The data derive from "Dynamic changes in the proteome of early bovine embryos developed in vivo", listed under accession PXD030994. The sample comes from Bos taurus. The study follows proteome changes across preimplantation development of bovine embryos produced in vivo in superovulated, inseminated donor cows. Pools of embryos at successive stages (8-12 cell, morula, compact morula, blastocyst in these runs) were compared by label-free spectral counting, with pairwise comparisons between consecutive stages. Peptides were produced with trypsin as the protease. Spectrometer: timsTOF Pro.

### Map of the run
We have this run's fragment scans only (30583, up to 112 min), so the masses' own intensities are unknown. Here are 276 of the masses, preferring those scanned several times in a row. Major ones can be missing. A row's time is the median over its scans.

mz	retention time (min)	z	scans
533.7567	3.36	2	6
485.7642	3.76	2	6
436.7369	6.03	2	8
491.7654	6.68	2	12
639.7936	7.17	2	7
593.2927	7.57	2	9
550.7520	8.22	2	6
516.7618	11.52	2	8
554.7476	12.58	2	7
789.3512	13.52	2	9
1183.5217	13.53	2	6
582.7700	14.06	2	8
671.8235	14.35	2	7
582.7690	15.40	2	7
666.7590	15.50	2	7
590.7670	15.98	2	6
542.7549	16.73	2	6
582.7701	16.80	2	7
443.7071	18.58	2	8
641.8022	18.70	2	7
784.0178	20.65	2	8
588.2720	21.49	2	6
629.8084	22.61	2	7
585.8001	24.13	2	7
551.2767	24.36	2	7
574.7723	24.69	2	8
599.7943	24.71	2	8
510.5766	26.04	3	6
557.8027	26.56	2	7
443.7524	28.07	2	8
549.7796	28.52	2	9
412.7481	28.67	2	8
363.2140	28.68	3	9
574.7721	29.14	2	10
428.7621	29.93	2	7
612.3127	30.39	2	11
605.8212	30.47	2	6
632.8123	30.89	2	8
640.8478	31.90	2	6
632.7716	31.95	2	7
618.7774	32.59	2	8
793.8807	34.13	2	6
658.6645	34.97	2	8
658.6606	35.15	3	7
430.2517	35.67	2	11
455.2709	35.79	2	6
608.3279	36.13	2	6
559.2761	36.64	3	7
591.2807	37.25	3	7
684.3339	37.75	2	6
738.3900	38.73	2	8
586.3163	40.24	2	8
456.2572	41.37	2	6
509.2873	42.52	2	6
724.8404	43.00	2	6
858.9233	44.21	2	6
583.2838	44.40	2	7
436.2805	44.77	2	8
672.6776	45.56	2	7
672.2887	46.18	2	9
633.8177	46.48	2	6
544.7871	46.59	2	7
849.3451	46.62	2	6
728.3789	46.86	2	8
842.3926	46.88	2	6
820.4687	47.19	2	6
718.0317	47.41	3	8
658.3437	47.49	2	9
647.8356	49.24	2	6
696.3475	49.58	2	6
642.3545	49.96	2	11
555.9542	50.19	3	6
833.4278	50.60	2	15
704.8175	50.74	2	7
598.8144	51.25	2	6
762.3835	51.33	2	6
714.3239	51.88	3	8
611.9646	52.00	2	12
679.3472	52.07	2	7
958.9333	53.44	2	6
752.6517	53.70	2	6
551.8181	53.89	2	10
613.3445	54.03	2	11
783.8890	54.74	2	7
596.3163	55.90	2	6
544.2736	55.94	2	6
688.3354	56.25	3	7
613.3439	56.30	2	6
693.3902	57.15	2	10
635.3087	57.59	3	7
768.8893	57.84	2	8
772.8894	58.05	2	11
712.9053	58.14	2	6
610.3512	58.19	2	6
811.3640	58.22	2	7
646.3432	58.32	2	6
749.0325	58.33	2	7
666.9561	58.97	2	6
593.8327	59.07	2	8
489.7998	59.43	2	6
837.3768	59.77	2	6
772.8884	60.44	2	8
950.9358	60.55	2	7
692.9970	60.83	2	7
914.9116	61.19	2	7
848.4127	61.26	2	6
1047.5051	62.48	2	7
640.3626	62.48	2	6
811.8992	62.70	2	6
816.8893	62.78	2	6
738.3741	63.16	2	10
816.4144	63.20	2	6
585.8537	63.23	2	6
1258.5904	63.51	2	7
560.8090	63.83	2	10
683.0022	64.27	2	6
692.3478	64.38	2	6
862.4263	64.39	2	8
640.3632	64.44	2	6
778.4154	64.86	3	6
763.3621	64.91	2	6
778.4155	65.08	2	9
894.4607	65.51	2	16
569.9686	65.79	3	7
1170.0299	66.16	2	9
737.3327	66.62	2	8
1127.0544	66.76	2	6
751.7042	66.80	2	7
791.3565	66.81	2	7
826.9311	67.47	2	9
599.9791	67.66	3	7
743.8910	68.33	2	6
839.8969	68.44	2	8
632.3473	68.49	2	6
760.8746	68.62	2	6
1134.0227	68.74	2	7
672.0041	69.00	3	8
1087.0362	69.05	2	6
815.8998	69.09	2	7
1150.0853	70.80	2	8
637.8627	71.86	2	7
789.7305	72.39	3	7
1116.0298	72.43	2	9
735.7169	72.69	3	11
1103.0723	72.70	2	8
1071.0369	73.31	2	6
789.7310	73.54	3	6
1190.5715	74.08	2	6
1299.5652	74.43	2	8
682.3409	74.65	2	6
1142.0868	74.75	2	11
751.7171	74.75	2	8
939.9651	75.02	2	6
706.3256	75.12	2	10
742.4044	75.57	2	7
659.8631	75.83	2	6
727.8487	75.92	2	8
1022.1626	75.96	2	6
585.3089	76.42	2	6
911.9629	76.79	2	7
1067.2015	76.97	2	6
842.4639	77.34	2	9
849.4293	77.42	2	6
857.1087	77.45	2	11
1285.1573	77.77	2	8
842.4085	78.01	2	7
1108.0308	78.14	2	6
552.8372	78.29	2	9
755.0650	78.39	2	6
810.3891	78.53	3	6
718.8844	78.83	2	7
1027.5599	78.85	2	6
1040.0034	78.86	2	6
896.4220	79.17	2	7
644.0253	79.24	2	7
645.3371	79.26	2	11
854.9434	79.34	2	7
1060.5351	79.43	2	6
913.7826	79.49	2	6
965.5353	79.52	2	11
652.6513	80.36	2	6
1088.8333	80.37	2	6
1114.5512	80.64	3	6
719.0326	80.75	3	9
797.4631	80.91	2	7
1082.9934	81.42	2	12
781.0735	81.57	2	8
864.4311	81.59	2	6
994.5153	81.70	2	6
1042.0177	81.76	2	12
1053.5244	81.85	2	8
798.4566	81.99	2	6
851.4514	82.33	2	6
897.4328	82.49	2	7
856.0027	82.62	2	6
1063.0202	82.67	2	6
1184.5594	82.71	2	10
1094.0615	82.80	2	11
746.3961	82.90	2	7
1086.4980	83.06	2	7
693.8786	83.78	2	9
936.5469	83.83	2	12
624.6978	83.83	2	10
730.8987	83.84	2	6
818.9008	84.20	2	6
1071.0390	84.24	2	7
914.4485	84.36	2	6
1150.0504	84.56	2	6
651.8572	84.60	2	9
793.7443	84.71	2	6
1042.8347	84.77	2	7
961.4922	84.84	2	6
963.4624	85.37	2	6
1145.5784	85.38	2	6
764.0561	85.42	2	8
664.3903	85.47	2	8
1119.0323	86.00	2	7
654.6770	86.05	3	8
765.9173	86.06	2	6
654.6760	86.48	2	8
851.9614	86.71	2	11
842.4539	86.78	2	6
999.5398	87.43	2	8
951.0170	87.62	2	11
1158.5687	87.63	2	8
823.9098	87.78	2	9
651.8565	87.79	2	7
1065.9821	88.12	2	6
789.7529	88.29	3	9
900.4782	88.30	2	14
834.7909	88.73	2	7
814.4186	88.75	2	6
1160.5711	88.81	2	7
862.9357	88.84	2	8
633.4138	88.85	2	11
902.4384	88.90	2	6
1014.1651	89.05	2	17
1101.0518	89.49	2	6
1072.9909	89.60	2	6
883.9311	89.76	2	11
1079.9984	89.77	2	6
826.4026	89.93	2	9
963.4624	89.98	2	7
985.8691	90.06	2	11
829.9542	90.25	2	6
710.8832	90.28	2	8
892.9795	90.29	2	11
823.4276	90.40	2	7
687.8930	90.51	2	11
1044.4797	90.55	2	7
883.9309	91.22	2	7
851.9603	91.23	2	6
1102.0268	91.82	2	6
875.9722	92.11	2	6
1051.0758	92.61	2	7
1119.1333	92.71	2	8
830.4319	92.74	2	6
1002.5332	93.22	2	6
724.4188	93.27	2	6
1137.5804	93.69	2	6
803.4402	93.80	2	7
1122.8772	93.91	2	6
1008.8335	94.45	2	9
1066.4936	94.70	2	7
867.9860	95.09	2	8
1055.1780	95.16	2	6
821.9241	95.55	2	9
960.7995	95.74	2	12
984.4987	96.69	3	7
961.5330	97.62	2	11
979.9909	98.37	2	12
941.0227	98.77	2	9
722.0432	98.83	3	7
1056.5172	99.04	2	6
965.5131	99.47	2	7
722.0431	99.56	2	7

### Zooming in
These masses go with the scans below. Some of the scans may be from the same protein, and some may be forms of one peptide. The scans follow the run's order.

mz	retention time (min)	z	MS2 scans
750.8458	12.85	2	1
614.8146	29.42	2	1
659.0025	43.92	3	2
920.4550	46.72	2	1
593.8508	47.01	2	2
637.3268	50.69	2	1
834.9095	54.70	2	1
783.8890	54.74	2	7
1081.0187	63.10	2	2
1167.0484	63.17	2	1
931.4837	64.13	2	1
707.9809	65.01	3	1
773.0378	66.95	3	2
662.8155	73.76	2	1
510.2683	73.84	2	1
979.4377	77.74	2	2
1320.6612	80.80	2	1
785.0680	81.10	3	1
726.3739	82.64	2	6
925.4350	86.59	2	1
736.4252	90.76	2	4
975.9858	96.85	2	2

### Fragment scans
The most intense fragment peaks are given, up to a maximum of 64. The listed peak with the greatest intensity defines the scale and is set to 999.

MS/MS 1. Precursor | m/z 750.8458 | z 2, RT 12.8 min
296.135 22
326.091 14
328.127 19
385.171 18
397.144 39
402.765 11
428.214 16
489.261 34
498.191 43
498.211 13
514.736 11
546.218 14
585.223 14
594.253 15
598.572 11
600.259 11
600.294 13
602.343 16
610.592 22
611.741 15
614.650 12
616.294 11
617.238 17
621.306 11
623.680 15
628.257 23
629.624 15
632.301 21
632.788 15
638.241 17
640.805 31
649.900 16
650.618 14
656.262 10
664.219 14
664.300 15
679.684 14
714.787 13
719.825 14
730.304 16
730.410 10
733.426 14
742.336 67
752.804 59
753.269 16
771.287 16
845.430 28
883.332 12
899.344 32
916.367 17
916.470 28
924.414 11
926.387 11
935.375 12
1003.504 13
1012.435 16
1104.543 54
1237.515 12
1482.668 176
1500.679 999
ID: SN[Deamidated]GHTSADQLNEVK
Match confidence: good, 95%
Protein: small monomeric GTPase (RAB27A, A6QLB1)
Peaks accounted for:
489.261: y4
602.343: y5
730.410: y6
845.430: y7
916.470: y8
1003.504: y9
1104.543: y10
621.306: y11^2+
397.144: b4
498.191: b5
585.223: b6
656.262: b7
771.287: b8
899.344: b9
1012.435: b10
628.257: b12^2+
640.805: y12-18^2+
638.241: b7-18
753.269: b8-18
498.211: b10-17^2+
1237.515: b12-18
742.336: precursor-17^2+
1500.679: precursor
296.135: int GHT
428.214: int ADQL

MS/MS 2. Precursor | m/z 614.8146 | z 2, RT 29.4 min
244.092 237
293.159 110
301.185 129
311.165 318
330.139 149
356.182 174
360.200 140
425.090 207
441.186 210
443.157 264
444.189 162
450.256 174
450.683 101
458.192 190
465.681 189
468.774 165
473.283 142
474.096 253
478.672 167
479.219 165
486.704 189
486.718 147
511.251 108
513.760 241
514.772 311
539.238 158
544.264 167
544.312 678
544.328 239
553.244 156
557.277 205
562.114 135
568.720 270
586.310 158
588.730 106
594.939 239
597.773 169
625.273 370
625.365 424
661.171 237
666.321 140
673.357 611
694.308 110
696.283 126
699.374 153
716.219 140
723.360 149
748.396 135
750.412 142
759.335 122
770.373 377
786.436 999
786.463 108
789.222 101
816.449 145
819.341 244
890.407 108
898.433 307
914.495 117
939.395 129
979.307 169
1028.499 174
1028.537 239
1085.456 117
ID: AENQLEALQGR
Match confidence: firm, 99%
Protein: Coiled-coil domain containing 170 (CCDC170, F1MC70)
Peaks accounted for:
360.200: y3
473.283: y4
544.312: y5
673.357: y6
786.436: y7
914.495: y8
1028.537: y9
514.772: y9^2+
539.238: b5-17

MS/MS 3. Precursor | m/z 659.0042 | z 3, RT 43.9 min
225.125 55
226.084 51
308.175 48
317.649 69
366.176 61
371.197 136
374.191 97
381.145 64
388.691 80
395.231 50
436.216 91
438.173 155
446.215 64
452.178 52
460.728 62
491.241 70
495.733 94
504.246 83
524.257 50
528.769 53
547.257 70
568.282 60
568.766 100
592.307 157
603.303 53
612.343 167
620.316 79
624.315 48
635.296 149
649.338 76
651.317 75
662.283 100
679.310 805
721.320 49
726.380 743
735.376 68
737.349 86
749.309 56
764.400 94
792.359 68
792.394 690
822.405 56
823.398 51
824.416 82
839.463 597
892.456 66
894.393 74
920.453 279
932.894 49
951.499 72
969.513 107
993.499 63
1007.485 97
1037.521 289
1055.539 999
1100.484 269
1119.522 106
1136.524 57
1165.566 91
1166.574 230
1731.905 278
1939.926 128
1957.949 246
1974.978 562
ID: DQHGLQLQSEINQLHSK
Match confidence: firm, 99%
Protein: Early endosome antigen 1 (EEA1, A0AAA9T7M1)
Peaks accounted for:
371.197: y3
612.343: y5
726.380: y6
839.463: y7
1055.539: y9
592.307: y10^2+
1731.905: y15
381.145: b3
438.173: b4
679.310: b6
792.394: b7
920.453: b8
460.728: b8^2+
1007.485: b9
504.246: b9^2+
1136.524: b10
568.766: b10^2+
951.499: y8-17
1037.521: y9-18
1165.566: y10-18
1166.574: y10-17
226.084: b2-18
662.283: b6-17
495.733: b9-17^2+
737.349: b13-18^2+
651.317: a6
764.400: a7
892.456: a8
1974.978: precursor

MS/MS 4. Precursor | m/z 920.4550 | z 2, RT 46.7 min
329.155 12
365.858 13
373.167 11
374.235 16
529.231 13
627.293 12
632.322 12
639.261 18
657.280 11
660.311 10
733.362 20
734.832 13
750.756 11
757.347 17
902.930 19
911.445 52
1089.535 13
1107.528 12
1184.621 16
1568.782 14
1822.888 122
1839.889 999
ID: EAAEQQVTHLTEELNK
Match confidence: good, 90%
Protein: Early endosome antigen 1 (EEA1, A0AAA9T7M1)
Peaks accounted for:
374.235: y3
632.322: y5
733.362: y6
1568.782: y13
529.231: b5
657.280: b6
1107.528: b10
639.261: b6-18
1089.535: b10-18
660.311: b12-18^2+
911.445: precursor-18^2+
1839.889: precursor

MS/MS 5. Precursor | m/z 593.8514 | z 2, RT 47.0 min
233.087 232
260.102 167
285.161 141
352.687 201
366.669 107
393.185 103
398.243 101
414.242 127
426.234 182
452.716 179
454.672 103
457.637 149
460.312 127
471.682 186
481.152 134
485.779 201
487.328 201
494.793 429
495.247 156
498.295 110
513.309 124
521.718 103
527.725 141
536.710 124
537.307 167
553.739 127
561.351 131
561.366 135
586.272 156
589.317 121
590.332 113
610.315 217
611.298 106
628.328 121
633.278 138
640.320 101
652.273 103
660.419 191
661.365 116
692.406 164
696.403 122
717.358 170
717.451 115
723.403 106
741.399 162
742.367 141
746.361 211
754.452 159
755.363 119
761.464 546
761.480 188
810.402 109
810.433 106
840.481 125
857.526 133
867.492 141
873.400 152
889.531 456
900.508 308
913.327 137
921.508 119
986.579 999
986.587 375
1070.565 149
ID: LSPQTVTTIVK
Match confidence: firm, 99%
Protein: Grancalcin (GCA, F1N7I6)
Peaks accounted for:
460.312: y4
561.366: y5
660.419: y6
761.480: y7
889.531: y8
986.587: y9
537.307: y10^2+
426.234: b4
810.433: b8-18

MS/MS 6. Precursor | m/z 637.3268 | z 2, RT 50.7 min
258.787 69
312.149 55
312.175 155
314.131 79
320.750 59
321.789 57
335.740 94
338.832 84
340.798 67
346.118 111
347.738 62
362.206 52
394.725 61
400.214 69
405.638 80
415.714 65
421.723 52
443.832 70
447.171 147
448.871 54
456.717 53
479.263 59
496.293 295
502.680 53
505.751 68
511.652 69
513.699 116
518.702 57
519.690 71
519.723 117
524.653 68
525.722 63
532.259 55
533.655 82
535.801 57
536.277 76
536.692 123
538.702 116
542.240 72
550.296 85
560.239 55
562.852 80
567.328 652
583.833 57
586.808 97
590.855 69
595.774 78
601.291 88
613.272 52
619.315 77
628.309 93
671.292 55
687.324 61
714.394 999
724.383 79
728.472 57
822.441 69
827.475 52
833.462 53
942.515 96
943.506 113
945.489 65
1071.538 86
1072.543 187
ID: TTEDLFAAIHR
Match confidence: firm, 99%
Protein: NHS like 1 (NHSL1, A0A3Q1N184)
Peaks accounted for:
312.175: y2
496.293: y4
567.328: y5
714.394: y6
827.475: y7
942.515: y8
1071.538: y9
536.277: y9^2+
586.808: y10^2+
447.171: b4
560.239: b5
479.263: y4-17
550.296: y5-17
314.131: b3-18
542.240: b5-18
532.259: a5
628.309: precursor-18^2+
346.118: int TED

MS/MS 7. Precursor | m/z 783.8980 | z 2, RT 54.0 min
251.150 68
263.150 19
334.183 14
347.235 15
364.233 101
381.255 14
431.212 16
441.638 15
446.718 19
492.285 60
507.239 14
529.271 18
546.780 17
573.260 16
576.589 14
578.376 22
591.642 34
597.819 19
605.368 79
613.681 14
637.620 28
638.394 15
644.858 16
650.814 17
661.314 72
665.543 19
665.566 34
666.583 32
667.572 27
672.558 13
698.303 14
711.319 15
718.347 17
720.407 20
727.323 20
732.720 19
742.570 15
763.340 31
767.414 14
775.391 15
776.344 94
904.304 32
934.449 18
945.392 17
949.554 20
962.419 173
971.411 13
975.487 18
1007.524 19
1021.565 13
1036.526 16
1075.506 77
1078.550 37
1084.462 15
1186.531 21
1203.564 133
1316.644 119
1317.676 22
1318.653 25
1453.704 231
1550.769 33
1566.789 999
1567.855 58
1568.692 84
ID: IHLQLWDTAGQER
Match confidence: firm, 99%
Protein: small monomeric GTPase (RAB27A, A6QLB1)
Peaks accounted for:
661.314: y6
776.344: y7
962.419: y8
1075.506: y9
1203.564: y10
1316.644: y11
1453.704: y12
251.150: b2
364.233: b3
492.285: b4
605.368: b5
1007.524: b8
1078.550: b9
945.392: y8-17
1186.531: y10-17
718.347: y12-18^2+
775.391: precursor-17^2+
1566.789: precursor

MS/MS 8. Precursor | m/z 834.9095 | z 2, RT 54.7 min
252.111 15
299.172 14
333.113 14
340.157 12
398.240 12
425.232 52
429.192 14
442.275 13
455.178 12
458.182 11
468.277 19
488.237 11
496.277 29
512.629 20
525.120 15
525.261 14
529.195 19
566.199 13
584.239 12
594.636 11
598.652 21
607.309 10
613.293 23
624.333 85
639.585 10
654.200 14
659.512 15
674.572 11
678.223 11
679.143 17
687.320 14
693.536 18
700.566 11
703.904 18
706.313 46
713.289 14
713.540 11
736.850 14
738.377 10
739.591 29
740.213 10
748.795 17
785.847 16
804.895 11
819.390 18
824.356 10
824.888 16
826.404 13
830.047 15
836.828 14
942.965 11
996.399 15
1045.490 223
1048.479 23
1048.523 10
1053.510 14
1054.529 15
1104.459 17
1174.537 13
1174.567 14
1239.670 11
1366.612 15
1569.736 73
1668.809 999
ID: VPVEAQPELGSWGDGK
Match confidence: firm, 99%
Protein: Syntaxin-18 (STX18, A5PJR7)
Peaks accounted for:
706.313: y7
819.390: y8
1045.490: y10
687.320: y13^2+
736.850: y14^2+
1569.736: y15
425.232: b4
496.277: b5
624.333: b6
607.309: b6-17
468.277: a5
826.404: precursor-17^2+
1668.809: precursor
525.261: int PVEAQ

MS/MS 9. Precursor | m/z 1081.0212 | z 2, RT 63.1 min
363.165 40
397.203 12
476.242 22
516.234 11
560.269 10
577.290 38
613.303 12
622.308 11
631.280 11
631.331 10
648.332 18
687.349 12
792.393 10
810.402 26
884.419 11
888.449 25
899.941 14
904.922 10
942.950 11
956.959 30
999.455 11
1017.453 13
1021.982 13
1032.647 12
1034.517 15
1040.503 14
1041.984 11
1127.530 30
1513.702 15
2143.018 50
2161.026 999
ID: TFNLTAGSLESTEHTYVYK
Match confidence: firm, 99%
Protein: Pyridoxal-dependent decarboxylase domain-containing protein 1 (PDXDC1, A7MBC2)
Peaks accounted for:
810.402: y6
1040.503: y8
1127.530: y9
1513.702: y13
899.941: y16^2+
956.959: y17^2+
363.165: b3
476.242: b4
577.290: b5
648.332: b6
792.393: b8
1034.517: b10
1021.982: y18-17^2+
560.269: b5-17
687.349: b7-18
888.449: b9-17
999.455: b18-17^2+
2161.026: precursor

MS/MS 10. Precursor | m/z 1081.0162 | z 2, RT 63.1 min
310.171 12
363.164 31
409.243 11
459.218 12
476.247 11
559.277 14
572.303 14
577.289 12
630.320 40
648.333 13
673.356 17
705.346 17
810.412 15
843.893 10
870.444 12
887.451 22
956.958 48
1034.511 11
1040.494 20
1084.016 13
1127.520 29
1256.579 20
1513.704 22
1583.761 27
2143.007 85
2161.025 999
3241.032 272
Same precursor as scan 9 and at about the same time. Recurring here: scan 9's b5, b6, b10, y6, y8, y9, y13 and y17^2+.
ID: TFNLTAGSLESTEHTYVYK
Match confidence: firm, 99%
Protein: Pyridoxal-dependent decarboxylase domain-containing protein 1 (PDXDC1, A7MBC2)
Peaks accounted for:
310.171: y2
409.243: y3
572.303: y4
673.356: y5
810.412: y6
1040.494: y8
1127.520: y9
1256.579: y10
1513.704: y13
956.958: y17^2+
363.164: b3
476.247: b4
577.289: b5
648.333: b6
705.346: b7
1034.511: b10
459.218: b4-17
559.277: b5-18
630.320: b6-18
887.451: b9-18
2161.025: precursor

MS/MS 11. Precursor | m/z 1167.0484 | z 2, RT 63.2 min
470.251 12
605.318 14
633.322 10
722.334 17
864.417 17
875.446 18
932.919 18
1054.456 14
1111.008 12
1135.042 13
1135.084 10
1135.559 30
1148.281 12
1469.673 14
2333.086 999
ID: ILQDYIEHQVDDAAM[Oxidation]ASAAQK
Match confidence: tentative, 60%
Also possible: other, tentative, 40%
Protein: Asparagine synthetase [glutamine-hydrolyzing] (ASNS, Q1LZA3), if the peptide is right
Peaks accounted for:
864.417: y9
633.322: b5
875.446: b7
1469.673: b12

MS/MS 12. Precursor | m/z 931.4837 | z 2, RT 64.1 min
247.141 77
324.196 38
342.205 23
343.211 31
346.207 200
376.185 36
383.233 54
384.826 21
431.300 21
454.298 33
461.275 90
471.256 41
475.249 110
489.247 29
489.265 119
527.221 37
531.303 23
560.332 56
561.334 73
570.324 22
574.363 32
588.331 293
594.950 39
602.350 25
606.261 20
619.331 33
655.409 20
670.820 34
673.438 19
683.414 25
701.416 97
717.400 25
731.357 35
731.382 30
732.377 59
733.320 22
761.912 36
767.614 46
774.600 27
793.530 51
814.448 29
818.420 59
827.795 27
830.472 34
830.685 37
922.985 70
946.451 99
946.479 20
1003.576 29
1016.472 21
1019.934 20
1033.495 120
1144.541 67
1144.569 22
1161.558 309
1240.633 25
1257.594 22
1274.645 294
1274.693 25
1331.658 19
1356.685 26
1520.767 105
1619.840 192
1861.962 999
ID: EIVFVIQSQSNSFHVK
Match confidence: firm, 99%
Protein: Beta-1,3-glucosyltransferase (B3GLCT, A0AAA9TL60)
Peaks accounted for:
383.233: y3
731.382: y6
818.420: y7
946.479: y8
1033.495: y9
1161.558: y10
1274.645: y11
1520.767: y13
1619.840: y14
342.205: b3
489.265: b4
588.331: b5
701.416: b6
1016.472: y9-17
1144.541: y10-17
1257.594: y11-17
1356.685: y12-17
324.196: b3-18
471.256: b4-18
570.324: b5-18
683.414: b6-18
461.275: a4
922.985: precursor-17^2+
1861.962: precursor
247.141: int VF
346.207: int VFV

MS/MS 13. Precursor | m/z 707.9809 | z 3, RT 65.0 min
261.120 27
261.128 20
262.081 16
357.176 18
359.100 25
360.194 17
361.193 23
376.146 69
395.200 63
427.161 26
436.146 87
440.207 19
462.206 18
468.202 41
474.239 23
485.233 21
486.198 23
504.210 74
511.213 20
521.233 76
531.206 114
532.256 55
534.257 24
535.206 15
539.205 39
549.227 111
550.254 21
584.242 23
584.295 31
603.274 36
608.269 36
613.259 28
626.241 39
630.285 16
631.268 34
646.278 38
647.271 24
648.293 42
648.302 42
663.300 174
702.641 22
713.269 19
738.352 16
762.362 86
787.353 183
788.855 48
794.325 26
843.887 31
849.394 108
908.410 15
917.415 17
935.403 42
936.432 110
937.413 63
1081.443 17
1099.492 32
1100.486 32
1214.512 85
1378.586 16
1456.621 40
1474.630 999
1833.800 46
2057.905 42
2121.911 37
ID: SSNM[Oxidation]LVPYDYSSVMHYGR
Match confidence: firm, 99%
Protein: Metalloendopeptidase (ASTL, A0AAA9SZV8)
Peaks accounted for:
395.200: y3
532.256: y4
663.300: y5
762.362: y6
849.394: y7
936.432: y8
1099.492: y9
550.254: y9^2+
1214.512: y10
1474.630: y12
787.353: y13^2+
843.887: y14^2+
1833.800: y15
917.415: y15^2+
436.146: b4
549.227: b5
648.302: b6
908.410: b8
646.278: y5-17
1456.621: y12-18
485.233: b5-64
584.295: b6-64
630.285: b6-18
631.268: b6-17
261.120: a3
521.233: a5
2121.911: precursor
262.081: int NM[Oxidation]
360.194: int M[Oxidation]LV
376.146: int PYD
539.205: int PYDY
626.241: int PYDYS
713.269: int PYDYSS
1100.486: y9 isotope

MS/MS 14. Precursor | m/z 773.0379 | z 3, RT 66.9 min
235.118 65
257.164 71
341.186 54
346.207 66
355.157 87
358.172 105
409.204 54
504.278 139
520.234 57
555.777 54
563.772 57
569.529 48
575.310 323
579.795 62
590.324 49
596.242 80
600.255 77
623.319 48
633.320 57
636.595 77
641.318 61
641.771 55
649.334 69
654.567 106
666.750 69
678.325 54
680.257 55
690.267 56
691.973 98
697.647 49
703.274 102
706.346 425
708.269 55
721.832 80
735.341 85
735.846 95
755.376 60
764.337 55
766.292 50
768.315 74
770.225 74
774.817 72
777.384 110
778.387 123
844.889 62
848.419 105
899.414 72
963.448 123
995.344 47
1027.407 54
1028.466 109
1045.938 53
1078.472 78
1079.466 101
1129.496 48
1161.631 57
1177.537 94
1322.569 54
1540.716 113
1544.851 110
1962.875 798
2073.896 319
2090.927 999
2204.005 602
ID: ILQDYIEHQVDDAAMASAAQK
Match confidence: firm, 99%
Protein: Asparagine synthetase [glutamine-hydrolyzing] (ASNS, Q1LZA3)
Peaks accounted for:
346.207: y3
504.278: y5
575.310: y6
706.346: y7
777.384: y8
848.419: y9
963.448: y10
1078.472: y11
1177.537: y12
721.832: y14^2+
1962.875: y18
2090.927: y19
697.647: y19^3+
2204.005: y20
633.320: b5
735.341: b12^2+
1540.716: b13
2073.896: y19-17
520.234: int LQDY
735.846: b12^2+ isotope
1079.466: y11 isotope

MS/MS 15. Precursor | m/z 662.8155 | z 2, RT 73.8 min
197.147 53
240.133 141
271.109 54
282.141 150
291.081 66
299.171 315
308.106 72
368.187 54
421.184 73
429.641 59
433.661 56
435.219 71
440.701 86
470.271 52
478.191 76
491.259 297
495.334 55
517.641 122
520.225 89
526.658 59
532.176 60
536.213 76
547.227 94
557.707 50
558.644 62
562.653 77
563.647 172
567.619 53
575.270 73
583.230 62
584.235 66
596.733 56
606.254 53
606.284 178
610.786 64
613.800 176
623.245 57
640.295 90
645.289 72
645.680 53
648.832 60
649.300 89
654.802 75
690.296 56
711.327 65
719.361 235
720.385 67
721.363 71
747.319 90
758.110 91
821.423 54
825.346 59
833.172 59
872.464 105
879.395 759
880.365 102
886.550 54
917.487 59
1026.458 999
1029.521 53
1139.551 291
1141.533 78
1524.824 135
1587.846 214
ID: NALFC[Carbamidomethyl]LDSAWK
Match confidence: firm, 99%
Protein: Alpha-2-macroglobulin (A2M, Q7SIH1)
Peaks accounted for:
491.259: y4
606.284: y5
879.395: y7
1026.458: y8
1139.551: y9
299.171: b3
719.361: b6
282.141: b3-17
308.106: int FC[Carbamidomethyl]
536.213: int FC[Carbamidomethyl]LD

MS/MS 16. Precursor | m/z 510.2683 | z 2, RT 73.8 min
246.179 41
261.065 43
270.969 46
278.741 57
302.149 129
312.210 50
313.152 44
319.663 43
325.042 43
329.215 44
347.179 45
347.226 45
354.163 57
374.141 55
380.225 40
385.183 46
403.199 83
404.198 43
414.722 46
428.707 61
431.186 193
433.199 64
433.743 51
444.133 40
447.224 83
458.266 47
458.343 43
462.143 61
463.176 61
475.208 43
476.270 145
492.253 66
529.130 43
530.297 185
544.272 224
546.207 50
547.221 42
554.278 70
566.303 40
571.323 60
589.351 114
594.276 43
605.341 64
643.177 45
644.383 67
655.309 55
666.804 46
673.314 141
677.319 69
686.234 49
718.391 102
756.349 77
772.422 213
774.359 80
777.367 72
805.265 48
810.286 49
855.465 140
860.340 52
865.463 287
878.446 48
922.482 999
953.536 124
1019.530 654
ID: PGFEIETVK
Match confidence: firm, 99%
Protein: Asparagine synthetase [glutamine-hydrolyzing] (ASNS, Q1LZA3)
Peaks accounted for:
246.179: y2
347.226: y3
476.270: y4
589.351: y5
718.391: y6
865.463: y7
922.482: y8
302.149: b3
431.186: b4
544.272: b5
673.314: b6
774.359: b7
329.215: y3-18
655.309: b6-18
756.349: b7-18
1019.530: precursor

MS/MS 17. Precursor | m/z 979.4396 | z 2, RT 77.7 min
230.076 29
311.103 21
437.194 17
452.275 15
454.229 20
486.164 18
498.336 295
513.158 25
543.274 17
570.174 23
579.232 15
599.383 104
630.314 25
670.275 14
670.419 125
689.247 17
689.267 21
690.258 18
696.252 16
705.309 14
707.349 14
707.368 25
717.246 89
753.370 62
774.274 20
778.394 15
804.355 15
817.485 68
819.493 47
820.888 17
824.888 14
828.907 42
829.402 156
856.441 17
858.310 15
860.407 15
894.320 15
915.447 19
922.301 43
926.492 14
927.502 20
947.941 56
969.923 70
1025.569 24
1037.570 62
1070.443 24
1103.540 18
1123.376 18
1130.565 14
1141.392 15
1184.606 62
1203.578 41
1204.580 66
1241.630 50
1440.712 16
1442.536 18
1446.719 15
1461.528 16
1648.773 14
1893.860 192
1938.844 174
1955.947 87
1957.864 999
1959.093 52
ID: YM[Oxidation]DSGFGM[Oxidation]GYFATPLIR
Match confidence: firm, 99%
Protein: Primary amine oxidase, liver isozyme (Q29437)
Peaks accounted for:
498.336: y4
599.383: y5
670.419: y6
817.485: y7
1037.570: y9
1184.606: y10
1241.630: y11
311.103: b2
513.158: b4
570.174: b5
717.246: b6
774.274: b7
1141.392: b10
1123.376: b10-18
1442.536: b13-18
1957.864: precursor

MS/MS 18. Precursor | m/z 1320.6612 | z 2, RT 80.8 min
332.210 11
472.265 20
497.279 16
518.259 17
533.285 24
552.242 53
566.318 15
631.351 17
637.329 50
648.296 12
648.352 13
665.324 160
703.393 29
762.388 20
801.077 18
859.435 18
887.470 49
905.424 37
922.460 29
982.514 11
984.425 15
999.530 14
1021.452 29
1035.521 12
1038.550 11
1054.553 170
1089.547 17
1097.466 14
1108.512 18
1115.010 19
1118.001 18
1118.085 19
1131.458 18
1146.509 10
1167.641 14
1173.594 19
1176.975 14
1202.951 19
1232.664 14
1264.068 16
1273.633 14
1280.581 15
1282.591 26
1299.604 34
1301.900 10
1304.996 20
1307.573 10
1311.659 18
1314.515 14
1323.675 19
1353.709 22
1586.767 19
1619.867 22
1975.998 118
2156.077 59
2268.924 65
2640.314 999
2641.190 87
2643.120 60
ID: FFQELPGSDPGLNAIPAPSAAASAVGR
Match confidence: good, 90%
Protein: Pyridoxal-dependent decarboxylase domain-containing protein 1 (PDXDC1, A7MBC2)
Peaks accounted for:
631.351: y7
1054.553: y12
1167.641: y13
1619.867: y18
1975.998: y22
1173.594: y25^2+
552.242: b4
665.324: b5
1021.452: b9
1586.767: b15
859.435: y19-17^2+
648.296: b5-17
637.329: a5
1311.659: precursor-18^2+
2640.314: precursor
518.259: int FQEL

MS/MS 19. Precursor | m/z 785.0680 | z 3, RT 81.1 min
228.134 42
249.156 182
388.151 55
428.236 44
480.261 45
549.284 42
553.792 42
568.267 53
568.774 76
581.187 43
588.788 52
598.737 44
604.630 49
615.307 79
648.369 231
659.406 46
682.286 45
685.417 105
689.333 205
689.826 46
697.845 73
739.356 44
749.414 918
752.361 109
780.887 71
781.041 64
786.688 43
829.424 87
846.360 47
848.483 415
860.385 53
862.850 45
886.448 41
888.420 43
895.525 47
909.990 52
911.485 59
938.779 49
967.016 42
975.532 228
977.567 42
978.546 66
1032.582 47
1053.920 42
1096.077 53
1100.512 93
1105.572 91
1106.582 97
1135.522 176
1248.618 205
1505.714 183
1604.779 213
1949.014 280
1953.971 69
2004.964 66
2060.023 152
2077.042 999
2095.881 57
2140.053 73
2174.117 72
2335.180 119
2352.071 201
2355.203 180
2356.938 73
ID: YLEEERPFAIEQVTGM[Oxidation]LLAK
Match confidence: good, 90%
Protein: Heat shock 70 kDa protein 4L (HSPA4L, A0A3Q1M7L5)
Peaks accounted for:
648.369: y6
749.414: y7
848.483: y8
1105.572: y10
909.990: y16^2+
2077.042: y18
1135.522: b9
568.267: b9^2+
1248.618: b10
689.333: b11^2+
1505.714: b12
1604.779: b13
685.417: y7-64
480.261: y9-17^2+
2060.023: y18-17
2004.964: b17-18
249.156: a2
228.134: int QV
1106.582: y10 isotope

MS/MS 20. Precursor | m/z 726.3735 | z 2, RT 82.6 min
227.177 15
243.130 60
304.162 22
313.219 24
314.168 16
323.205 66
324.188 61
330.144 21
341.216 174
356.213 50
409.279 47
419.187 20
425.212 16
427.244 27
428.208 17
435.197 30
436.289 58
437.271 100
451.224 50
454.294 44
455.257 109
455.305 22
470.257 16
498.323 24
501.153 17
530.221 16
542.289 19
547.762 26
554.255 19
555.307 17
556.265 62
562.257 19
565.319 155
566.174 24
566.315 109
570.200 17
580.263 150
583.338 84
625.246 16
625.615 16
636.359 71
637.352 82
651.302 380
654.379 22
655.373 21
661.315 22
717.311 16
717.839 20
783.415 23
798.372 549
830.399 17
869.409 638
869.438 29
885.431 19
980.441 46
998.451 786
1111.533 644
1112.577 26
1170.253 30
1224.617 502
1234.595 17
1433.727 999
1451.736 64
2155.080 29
ID: QVILEAFAEFER
Match confidence: firm, 99%
Protein: Metalloendopeptidase (ASTL, A0AAA9SZV8)
Peaks accounted for:
304.162: y2
451.224: y3
580.263: y4
651.302: y5
798.372: y6
869.409: y7
998.451: y8
1111.533: y9
556.265: y9^2+
1224.617: y10
341.216: b3
454.294: b4
583.338: b5
654.379: b6
562.257: y4-18
980.441: y8-18
547.762: y9-17^2+
323.205: b3-18
324.188: b3-17
436.289: b4-18
437.271: b4-17
566.315: b5-17
636.359: b6-18
637.352: b6-17
313.219: a3
1451.736: precursor
243.130: int LE
314.168: int LEA
356.213: int ILE
419.187: int EAFA

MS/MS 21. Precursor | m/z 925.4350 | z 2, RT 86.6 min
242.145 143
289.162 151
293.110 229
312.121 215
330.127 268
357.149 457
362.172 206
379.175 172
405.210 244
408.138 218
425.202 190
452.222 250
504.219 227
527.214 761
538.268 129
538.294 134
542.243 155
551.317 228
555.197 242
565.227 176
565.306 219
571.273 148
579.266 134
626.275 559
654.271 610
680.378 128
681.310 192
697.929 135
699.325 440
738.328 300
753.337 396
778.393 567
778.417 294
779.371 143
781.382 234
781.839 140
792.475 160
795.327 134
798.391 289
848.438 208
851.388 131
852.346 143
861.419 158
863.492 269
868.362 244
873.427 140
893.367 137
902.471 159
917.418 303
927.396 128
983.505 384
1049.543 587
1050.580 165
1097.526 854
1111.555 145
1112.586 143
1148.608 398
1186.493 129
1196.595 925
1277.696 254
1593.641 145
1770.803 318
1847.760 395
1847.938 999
ID: YEDFVVDGFNVLYNR
Match confidence: firm, 99%
Protein: Pyridoxal-dependent decarboxylase domain-containing protein 1 (PDXDC1, A7MBC2)
Peaks accounted for:
289.162: y2
452.222: y3
565.306: y4
778.417: y6
1097.526: y9
1196.595: y10
293.110: b2
408.138: b3
555.197: b4
654.271: b5
753.337: b6
868.362: b7
1186.493: b10
626.275: a5

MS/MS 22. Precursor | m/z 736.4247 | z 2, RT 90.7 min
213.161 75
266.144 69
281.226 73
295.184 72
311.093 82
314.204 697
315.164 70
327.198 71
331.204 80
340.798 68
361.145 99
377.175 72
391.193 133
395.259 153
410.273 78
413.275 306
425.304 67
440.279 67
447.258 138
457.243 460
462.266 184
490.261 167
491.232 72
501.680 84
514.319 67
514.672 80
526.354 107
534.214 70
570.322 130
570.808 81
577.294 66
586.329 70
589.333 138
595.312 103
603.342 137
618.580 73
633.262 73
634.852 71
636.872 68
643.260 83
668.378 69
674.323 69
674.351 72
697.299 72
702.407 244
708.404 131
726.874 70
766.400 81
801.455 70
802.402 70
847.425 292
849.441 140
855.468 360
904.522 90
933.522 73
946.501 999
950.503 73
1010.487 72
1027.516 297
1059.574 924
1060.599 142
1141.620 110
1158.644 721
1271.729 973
ID: TVLVLVNYIYFK
Match confidence: firm, 99%
Protein: Serpin A3-5 (SERPINA3-5, A2I7N1)
Peaks accounted for:
457.243: y3
570.322: y4
847.425: y6
946.501: y7
1059.574: y8
1158.644: y9
1271.729: y10
314.204: b3
413.275: b4
526.354: b5
1141.620: y9-17
395.259: b4-18
327.198: int LVN
377.175: int VNY
391.193: int NYI
490.261: int LVNY

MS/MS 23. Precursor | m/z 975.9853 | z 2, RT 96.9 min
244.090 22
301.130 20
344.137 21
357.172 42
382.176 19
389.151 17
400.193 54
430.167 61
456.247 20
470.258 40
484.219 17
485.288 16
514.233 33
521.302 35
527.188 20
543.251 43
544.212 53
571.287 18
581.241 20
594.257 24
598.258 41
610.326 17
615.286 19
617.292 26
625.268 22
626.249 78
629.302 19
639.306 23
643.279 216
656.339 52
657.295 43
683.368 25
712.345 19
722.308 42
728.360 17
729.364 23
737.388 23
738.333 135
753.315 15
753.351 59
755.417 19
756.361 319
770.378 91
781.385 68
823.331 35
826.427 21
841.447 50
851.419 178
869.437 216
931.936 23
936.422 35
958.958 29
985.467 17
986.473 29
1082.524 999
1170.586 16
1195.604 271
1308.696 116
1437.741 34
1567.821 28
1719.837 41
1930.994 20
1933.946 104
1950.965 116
ID: VNWNEILPGFEMNFIK
Match confidence: firm, 99%
Protein: Metalloendopeptidase (ASTL, A0AAA9SZV8)
Peaks accounted for:
521.302: y4
781.385: y6
985.467: y8
1082.524: y9
1195.604: y10
1308.696: y11
1437.741: y12
400.193: b3
514.233: b4
643.279: b5
756.361: b6
869.437: b7
1170.586: b10
1719.837: y14-18
382.176: b3-18
625.268: b5-18
626.249: b5-17
851.419: b7-18
615.286: a5
841.447: a7
1950.965: precursor
244.090: int NE
357.172: int NEI
430.167: int WNE
470.258: int NEIL
543.251: int WNEI
544.212: int NWNE

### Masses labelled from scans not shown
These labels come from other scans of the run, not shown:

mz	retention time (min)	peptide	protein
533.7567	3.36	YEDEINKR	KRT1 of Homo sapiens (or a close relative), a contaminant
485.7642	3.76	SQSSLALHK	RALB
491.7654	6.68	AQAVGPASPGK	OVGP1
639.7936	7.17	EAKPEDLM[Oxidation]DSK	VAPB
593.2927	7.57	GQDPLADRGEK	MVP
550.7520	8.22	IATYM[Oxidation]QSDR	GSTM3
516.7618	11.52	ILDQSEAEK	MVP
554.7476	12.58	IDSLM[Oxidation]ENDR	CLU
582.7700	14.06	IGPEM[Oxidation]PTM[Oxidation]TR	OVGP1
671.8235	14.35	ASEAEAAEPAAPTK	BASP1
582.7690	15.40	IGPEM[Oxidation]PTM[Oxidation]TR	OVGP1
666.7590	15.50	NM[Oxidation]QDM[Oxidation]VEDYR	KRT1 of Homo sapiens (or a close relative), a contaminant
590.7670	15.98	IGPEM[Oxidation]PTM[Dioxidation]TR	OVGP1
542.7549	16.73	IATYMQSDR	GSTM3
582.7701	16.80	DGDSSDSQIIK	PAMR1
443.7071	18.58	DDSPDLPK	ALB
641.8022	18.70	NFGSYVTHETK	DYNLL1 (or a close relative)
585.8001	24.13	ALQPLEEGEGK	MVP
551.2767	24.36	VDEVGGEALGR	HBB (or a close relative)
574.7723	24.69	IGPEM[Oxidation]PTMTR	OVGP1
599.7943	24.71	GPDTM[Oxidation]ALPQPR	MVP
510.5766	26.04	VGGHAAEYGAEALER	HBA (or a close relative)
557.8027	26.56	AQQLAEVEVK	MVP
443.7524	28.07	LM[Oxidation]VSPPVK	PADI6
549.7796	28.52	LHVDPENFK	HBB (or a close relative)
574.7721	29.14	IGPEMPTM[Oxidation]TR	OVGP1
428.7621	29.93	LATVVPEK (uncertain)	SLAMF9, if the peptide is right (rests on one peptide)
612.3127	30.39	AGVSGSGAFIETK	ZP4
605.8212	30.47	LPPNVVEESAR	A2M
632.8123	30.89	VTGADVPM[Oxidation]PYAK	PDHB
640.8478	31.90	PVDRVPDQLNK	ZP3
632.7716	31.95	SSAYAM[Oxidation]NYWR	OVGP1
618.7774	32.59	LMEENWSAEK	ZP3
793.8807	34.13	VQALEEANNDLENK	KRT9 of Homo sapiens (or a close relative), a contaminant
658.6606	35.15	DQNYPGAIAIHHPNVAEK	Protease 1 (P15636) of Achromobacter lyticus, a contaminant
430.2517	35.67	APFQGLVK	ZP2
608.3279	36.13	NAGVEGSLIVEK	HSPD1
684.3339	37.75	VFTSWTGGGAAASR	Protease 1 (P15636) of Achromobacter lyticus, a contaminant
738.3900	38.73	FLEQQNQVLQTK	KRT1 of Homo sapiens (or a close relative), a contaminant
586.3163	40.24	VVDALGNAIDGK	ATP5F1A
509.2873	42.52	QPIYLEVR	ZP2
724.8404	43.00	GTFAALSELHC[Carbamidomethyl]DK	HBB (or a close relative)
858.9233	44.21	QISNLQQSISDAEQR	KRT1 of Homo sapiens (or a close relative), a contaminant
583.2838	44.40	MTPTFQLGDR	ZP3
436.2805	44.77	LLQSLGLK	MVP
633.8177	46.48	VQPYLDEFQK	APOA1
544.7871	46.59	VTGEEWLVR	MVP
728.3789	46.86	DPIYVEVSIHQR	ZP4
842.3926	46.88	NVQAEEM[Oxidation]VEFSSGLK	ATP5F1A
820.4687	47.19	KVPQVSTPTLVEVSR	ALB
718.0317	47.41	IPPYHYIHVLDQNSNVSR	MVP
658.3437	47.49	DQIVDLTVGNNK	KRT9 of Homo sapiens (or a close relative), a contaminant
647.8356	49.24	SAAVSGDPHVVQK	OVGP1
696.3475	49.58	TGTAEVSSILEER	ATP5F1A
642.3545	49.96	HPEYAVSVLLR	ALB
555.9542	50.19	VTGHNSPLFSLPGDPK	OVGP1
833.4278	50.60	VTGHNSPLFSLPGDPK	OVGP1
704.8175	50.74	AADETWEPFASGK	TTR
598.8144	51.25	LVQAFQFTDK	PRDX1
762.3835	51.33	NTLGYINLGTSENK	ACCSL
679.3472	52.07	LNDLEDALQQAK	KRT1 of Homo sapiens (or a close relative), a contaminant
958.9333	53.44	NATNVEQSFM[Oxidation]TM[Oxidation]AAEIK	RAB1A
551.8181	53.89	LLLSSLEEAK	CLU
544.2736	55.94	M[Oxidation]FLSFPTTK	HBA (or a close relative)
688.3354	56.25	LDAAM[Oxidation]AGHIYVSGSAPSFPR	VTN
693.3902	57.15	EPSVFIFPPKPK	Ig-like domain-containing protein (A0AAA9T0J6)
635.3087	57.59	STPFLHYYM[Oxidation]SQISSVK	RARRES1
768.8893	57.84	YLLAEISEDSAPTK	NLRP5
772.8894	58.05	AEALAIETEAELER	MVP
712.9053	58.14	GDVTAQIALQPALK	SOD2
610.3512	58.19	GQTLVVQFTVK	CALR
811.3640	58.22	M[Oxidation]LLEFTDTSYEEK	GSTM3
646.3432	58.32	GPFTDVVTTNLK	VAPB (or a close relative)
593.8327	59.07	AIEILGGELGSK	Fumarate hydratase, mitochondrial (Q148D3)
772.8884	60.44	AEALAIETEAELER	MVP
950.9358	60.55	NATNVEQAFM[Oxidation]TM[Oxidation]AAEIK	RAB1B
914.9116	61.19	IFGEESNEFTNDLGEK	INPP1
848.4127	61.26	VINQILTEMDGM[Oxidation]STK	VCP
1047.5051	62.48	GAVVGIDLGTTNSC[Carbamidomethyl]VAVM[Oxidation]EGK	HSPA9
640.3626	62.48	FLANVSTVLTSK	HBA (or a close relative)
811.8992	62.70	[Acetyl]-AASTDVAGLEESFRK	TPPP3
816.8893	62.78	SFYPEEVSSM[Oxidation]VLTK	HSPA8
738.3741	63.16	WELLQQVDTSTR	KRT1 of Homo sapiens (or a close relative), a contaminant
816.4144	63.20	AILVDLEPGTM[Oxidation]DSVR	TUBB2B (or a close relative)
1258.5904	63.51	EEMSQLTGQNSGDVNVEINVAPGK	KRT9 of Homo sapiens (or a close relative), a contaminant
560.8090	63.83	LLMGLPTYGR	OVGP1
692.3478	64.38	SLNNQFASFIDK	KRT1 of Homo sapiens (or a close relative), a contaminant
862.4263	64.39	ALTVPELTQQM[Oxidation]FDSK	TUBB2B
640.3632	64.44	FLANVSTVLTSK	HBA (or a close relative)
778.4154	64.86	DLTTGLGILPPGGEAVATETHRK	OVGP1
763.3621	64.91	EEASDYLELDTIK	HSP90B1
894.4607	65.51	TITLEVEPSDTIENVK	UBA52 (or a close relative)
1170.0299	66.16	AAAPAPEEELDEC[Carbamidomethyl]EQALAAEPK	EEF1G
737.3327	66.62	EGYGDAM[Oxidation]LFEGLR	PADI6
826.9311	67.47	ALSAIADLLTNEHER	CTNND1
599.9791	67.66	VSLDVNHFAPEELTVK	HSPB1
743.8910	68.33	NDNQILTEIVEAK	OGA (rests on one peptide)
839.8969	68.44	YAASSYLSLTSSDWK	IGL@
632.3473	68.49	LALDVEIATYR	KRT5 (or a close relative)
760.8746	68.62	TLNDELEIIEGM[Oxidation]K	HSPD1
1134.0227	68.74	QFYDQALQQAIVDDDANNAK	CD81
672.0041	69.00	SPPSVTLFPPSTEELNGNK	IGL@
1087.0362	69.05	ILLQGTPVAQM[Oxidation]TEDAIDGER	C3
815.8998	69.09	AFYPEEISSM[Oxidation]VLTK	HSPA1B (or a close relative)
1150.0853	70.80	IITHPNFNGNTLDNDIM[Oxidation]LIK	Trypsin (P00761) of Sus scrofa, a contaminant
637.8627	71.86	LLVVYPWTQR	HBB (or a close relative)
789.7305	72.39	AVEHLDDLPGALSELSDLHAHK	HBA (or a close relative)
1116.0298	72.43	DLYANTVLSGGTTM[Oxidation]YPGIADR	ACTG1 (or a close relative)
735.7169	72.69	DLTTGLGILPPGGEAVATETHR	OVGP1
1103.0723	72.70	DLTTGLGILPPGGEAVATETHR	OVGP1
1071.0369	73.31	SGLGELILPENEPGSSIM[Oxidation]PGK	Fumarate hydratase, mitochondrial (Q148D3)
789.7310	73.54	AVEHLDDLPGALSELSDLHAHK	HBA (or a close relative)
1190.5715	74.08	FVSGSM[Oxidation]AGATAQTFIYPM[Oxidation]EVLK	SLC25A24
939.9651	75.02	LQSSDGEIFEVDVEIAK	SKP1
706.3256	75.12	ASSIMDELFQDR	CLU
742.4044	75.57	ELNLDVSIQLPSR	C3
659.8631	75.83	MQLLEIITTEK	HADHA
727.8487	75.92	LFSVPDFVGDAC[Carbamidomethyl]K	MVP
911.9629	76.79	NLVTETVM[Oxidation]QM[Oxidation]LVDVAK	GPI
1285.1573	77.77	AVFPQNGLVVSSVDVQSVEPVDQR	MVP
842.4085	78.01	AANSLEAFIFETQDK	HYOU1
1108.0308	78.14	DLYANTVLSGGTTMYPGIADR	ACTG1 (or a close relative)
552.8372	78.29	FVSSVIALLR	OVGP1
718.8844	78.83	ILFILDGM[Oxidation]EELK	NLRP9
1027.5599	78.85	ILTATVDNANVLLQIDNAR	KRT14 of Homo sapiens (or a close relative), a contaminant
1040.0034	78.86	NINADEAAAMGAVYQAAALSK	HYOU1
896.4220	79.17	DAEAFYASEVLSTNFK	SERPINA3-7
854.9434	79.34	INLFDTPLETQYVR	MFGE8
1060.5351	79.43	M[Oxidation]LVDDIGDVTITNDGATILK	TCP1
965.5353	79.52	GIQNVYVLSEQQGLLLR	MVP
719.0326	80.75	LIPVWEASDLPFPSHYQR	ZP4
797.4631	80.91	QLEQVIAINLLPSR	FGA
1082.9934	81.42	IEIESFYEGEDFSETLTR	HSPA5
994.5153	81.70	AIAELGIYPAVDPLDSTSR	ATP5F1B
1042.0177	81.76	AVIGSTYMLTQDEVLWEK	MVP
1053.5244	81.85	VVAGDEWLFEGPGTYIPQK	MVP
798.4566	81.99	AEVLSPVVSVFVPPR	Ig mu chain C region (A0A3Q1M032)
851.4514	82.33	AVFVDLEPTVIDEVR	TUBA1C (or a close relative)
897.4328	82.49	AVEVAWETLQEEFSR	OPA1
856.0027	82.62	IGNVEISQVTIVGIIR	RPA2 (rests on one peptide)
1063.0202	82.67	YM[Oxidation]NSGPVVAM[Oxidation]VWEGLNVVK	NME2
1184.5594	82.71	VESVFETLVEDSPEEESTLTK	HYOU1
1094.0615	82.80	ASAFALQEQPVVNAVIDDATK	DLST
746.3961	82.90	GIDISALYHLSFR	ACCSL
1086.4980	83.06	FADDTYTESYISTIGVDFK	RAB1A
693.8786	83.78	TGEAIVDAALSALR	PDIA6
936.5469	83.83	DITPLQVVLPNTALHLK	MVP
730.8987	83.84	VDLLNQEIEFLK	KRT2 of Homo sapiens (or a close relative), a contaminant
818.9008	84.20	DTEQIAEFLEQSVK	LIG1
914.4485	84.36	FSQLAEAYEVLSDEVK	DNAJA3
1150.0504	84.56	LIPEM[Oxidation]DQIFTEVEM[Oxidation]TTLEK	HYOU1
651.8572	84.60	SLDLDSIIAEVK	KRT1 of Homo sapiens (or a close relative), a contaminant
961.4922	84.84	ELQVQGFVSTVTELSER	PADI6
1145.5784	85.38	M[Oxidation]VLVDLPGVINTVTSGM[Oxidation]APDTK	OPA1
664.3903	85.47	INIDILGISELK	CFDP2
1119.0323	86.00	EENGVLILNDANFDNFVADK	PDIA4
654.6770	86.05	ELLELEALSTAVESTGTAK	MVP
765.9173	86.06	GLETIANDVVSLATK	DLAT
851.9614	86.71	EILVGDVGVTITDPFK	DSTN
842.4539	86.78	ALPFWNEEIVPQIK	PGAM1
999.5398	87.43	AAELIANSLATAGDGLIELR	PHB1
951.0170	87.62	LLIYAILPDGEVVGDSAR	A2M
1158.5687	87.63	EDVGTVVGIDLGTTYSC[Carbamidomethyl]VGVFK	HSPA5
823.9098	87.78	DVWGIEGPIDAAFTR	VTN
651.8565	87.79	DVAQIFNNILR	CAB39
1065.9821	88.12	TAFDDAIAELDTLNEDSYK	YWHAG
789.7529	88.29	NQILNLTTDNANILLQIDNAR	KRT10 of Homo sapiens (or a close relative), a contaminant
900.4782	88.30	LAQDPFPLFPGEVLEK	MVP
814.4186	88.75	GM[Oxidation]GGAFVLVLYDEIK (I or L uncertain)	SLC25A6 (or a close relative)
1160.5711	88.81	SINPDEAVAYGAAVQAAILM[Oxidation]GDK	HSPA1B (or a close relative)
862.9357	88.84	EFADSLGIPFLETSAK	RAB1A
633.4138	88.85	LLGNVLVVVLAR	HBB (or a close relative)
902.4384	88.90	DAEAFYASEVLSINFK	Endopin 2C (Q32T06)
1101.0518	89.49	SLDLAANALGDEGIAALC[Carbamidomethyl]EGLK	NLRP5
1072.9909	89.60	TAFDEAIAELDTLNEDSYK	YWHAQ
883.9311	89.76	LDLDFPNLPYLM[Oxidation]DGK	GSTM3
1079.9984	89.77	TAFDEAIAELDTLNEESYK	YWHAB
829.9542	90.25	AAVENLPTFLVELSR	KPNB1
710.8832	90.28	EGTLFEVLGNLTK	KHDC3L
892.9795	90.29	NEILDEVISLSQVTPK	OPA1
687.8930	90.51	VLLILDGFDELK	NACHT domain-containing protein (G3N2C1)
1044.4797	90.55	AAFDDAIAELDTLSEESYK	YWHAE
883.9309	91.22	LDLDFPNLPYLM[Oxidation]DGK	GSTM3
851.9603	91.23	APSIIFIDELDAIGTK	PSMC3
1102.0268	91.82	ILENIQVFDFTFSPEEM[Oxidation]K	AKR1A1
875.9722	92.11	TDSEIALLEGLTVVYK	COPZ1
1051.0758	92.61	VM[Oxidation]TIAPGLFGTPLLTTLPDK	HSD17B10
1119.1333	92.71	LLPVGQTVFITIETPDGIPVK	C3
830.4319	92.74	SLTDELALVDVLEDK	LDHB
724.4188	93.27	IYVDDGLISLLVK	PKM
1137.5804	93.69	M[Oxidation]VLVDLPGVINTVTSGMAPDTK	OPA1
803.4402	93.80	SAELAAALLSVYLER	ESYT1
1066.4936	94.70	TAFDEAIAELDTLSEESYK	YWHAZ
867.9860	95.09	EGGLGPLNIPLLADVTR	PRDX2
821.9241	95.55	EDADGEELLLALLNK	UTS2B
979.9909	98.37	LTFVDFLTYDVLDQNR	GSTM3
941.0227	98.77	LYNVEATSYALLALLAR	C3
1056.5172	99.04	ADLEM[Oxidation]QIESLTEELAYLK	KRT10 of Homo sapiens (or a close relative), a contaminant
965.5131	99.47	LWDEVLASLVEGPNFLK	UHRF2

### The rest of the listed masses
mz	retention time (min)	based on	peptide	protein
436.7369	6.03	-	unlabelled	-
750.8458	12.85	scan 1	SN[Deamidated]GHTSADQLNEVK	RAB27A
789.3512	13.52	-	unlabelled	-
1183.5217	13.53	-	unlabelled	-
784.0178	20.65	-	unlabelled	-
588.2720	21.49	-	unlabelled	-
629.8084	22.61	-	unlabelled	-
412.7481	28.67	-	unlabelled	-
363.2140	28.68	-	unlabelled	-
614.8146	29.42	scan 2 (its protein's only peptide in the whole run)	AENQLEALQGR	CCDC170 (rests on one peptide)
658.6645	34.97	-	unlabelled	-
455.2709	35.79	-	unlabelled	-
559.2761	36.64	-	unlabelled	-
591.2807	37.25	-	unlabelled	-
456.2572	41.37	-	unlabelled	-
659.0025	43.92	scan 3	DQHGLQLQSEINQLHSK	EEA1
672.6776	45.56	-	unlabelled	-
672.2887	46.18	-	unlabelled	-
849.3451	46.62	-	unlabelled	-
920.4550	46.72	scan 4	EAAEQQVTHLTEELNK	EEA1
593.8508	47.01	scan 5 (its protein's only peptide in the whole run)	LSPQTVTTIVK	GCA (rests on one peptide)
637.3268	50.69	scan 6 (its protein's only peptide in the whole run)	TTEDLFAAIHR	NHSL1 (rests on one peptide)
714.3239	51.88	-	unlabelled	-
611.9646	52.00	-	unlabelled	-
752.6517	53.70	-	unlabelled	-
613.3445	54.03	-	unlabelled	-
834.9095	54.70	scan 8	VPVEAQPELGSWGDGK	STX18
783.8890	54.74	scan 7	IHLQLWDTAGQER	RAB27A
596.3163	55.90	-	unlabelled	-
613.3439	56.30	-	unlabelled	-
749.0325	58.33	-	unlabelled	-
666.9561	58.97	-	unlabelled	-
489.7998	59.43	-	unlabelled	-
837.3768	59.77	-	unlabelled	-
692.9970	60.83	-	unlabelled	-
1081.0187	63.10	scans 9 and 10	TFNLTAGSLESTEHTYVYK	PDXDC1
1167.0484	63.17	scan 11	ILQDYIEHQVDDAAM[Oxidation]ASAAQK (uncertain)	ASNS, if the peptide is right
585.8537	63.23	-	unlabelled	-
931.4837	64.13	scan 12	EIVFVIQSQSNSFHVK	B3GLCT
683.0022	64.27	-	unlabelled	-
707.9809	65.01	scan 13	SSNM[Oxidation]LVPYDYSSVMHYGR	ASTL
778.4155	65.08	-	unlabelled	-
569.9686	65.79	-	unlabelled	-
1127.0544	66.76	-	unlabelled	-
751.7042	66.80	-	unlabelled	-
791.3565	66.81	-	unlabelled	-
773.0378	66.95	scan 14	ILQDYIEHQVDDAAMASAAQK	ASNS
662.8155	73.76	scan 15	NALFC[Carbamidomethyl]LDSAWK	A2M
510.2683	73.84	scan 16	PGFEIETVK	ASNS
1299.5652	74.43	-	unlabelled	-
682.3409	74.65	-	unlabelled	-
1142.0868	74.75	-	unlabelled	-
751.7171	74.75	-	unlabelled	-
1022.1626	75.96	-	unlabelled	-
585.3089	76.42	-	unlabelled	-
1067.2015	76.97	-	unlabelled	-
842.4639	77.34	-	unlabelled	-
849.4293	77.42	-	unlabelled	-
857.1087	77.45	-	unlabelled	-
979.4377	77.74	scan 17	YM[Oxidation]DSGFGM[Oxidation]GYFATPLIR	Primary amine oxidase, liver isozyme (Q29437)
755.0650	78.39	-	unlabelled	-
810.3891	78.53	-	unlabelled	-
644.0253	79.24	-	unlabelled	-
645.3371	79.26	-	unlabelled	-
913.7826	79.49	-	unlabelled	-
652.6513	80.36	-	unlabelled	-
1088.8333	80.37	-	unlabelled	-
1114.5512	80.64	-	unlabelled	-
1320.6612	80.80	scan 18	FFQELPGSDPGLNAIPAPSAAASAVGR	PDXDC1
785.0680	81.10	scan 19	YLEEERPFAIEQVTGM[Oxidation]LLAK	HSPA4L
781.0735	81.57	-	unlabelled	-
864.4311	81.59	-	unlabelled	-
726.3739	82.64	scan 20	QVILEAFAEFER	ASTL
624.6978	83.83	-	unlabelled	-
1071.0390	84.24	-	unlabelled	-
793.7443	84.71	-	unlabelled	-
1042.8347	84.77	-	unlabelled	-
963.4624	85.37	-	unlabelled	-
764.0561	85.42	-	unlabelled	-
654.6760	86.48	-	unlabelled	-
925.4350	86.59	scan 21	YEDFVVDGFNVLYNR	PDXDC1
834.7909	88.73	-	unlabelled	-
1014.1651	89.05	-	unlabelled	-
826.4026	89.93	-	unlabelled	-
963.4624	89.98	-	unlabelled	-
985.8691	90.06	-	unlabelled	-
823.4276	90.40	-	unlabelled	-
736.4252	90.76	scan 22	TVLVLVNYIYFK	SERPINA3-5
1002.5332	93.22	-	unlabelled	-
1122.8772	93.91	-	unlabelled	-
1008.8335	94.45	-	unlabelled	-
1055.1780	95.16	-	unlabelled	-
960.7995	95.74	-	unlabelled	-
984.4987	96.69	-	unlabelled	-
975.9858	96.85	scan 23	VNWNEILPGFEMNFIK	ASTL
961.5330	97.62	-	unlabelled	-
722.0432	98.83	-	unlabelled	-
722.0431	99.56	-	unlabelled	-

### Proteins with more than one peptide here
- Scans 1 and 7: 2 peptides of small monomeric GTPase (RAB27A, A6QLB1). These scans cover residues 68-80 and 201-214 of its 221 residues.
- Scans 3 and 4: 2 peptides of Early endosome antigen 1 (EEA1, A0AAA9T7M1). These scans cover residues 242-257 and 461-477 of its 1466 residues.
- Scans 9, 10, 18 and 21: 3 peptides of Pyridoxal-dependent decarboxylase domain-containing protein 1 (PDXDC1, A7MBC2). These scans cover residues 159-173, 395-421 and 663-681 of its 787 residues.
- Scans 13, 20 and 23: 3 peptides of Metalloendopeptidase (ASTL, A0AAA9SZV8). These scans cover residues 117-128, 204-219 and 222-239 of its 326 residues.
- Scans 14 and 16: 2 peptides of Asparagine synthetase [glutamine-hydrolyzing] (ASNS, Q1LZA3). These scans cover residues 224-232 and 484-504 of its 561 residues. Scan 11 may belong here too.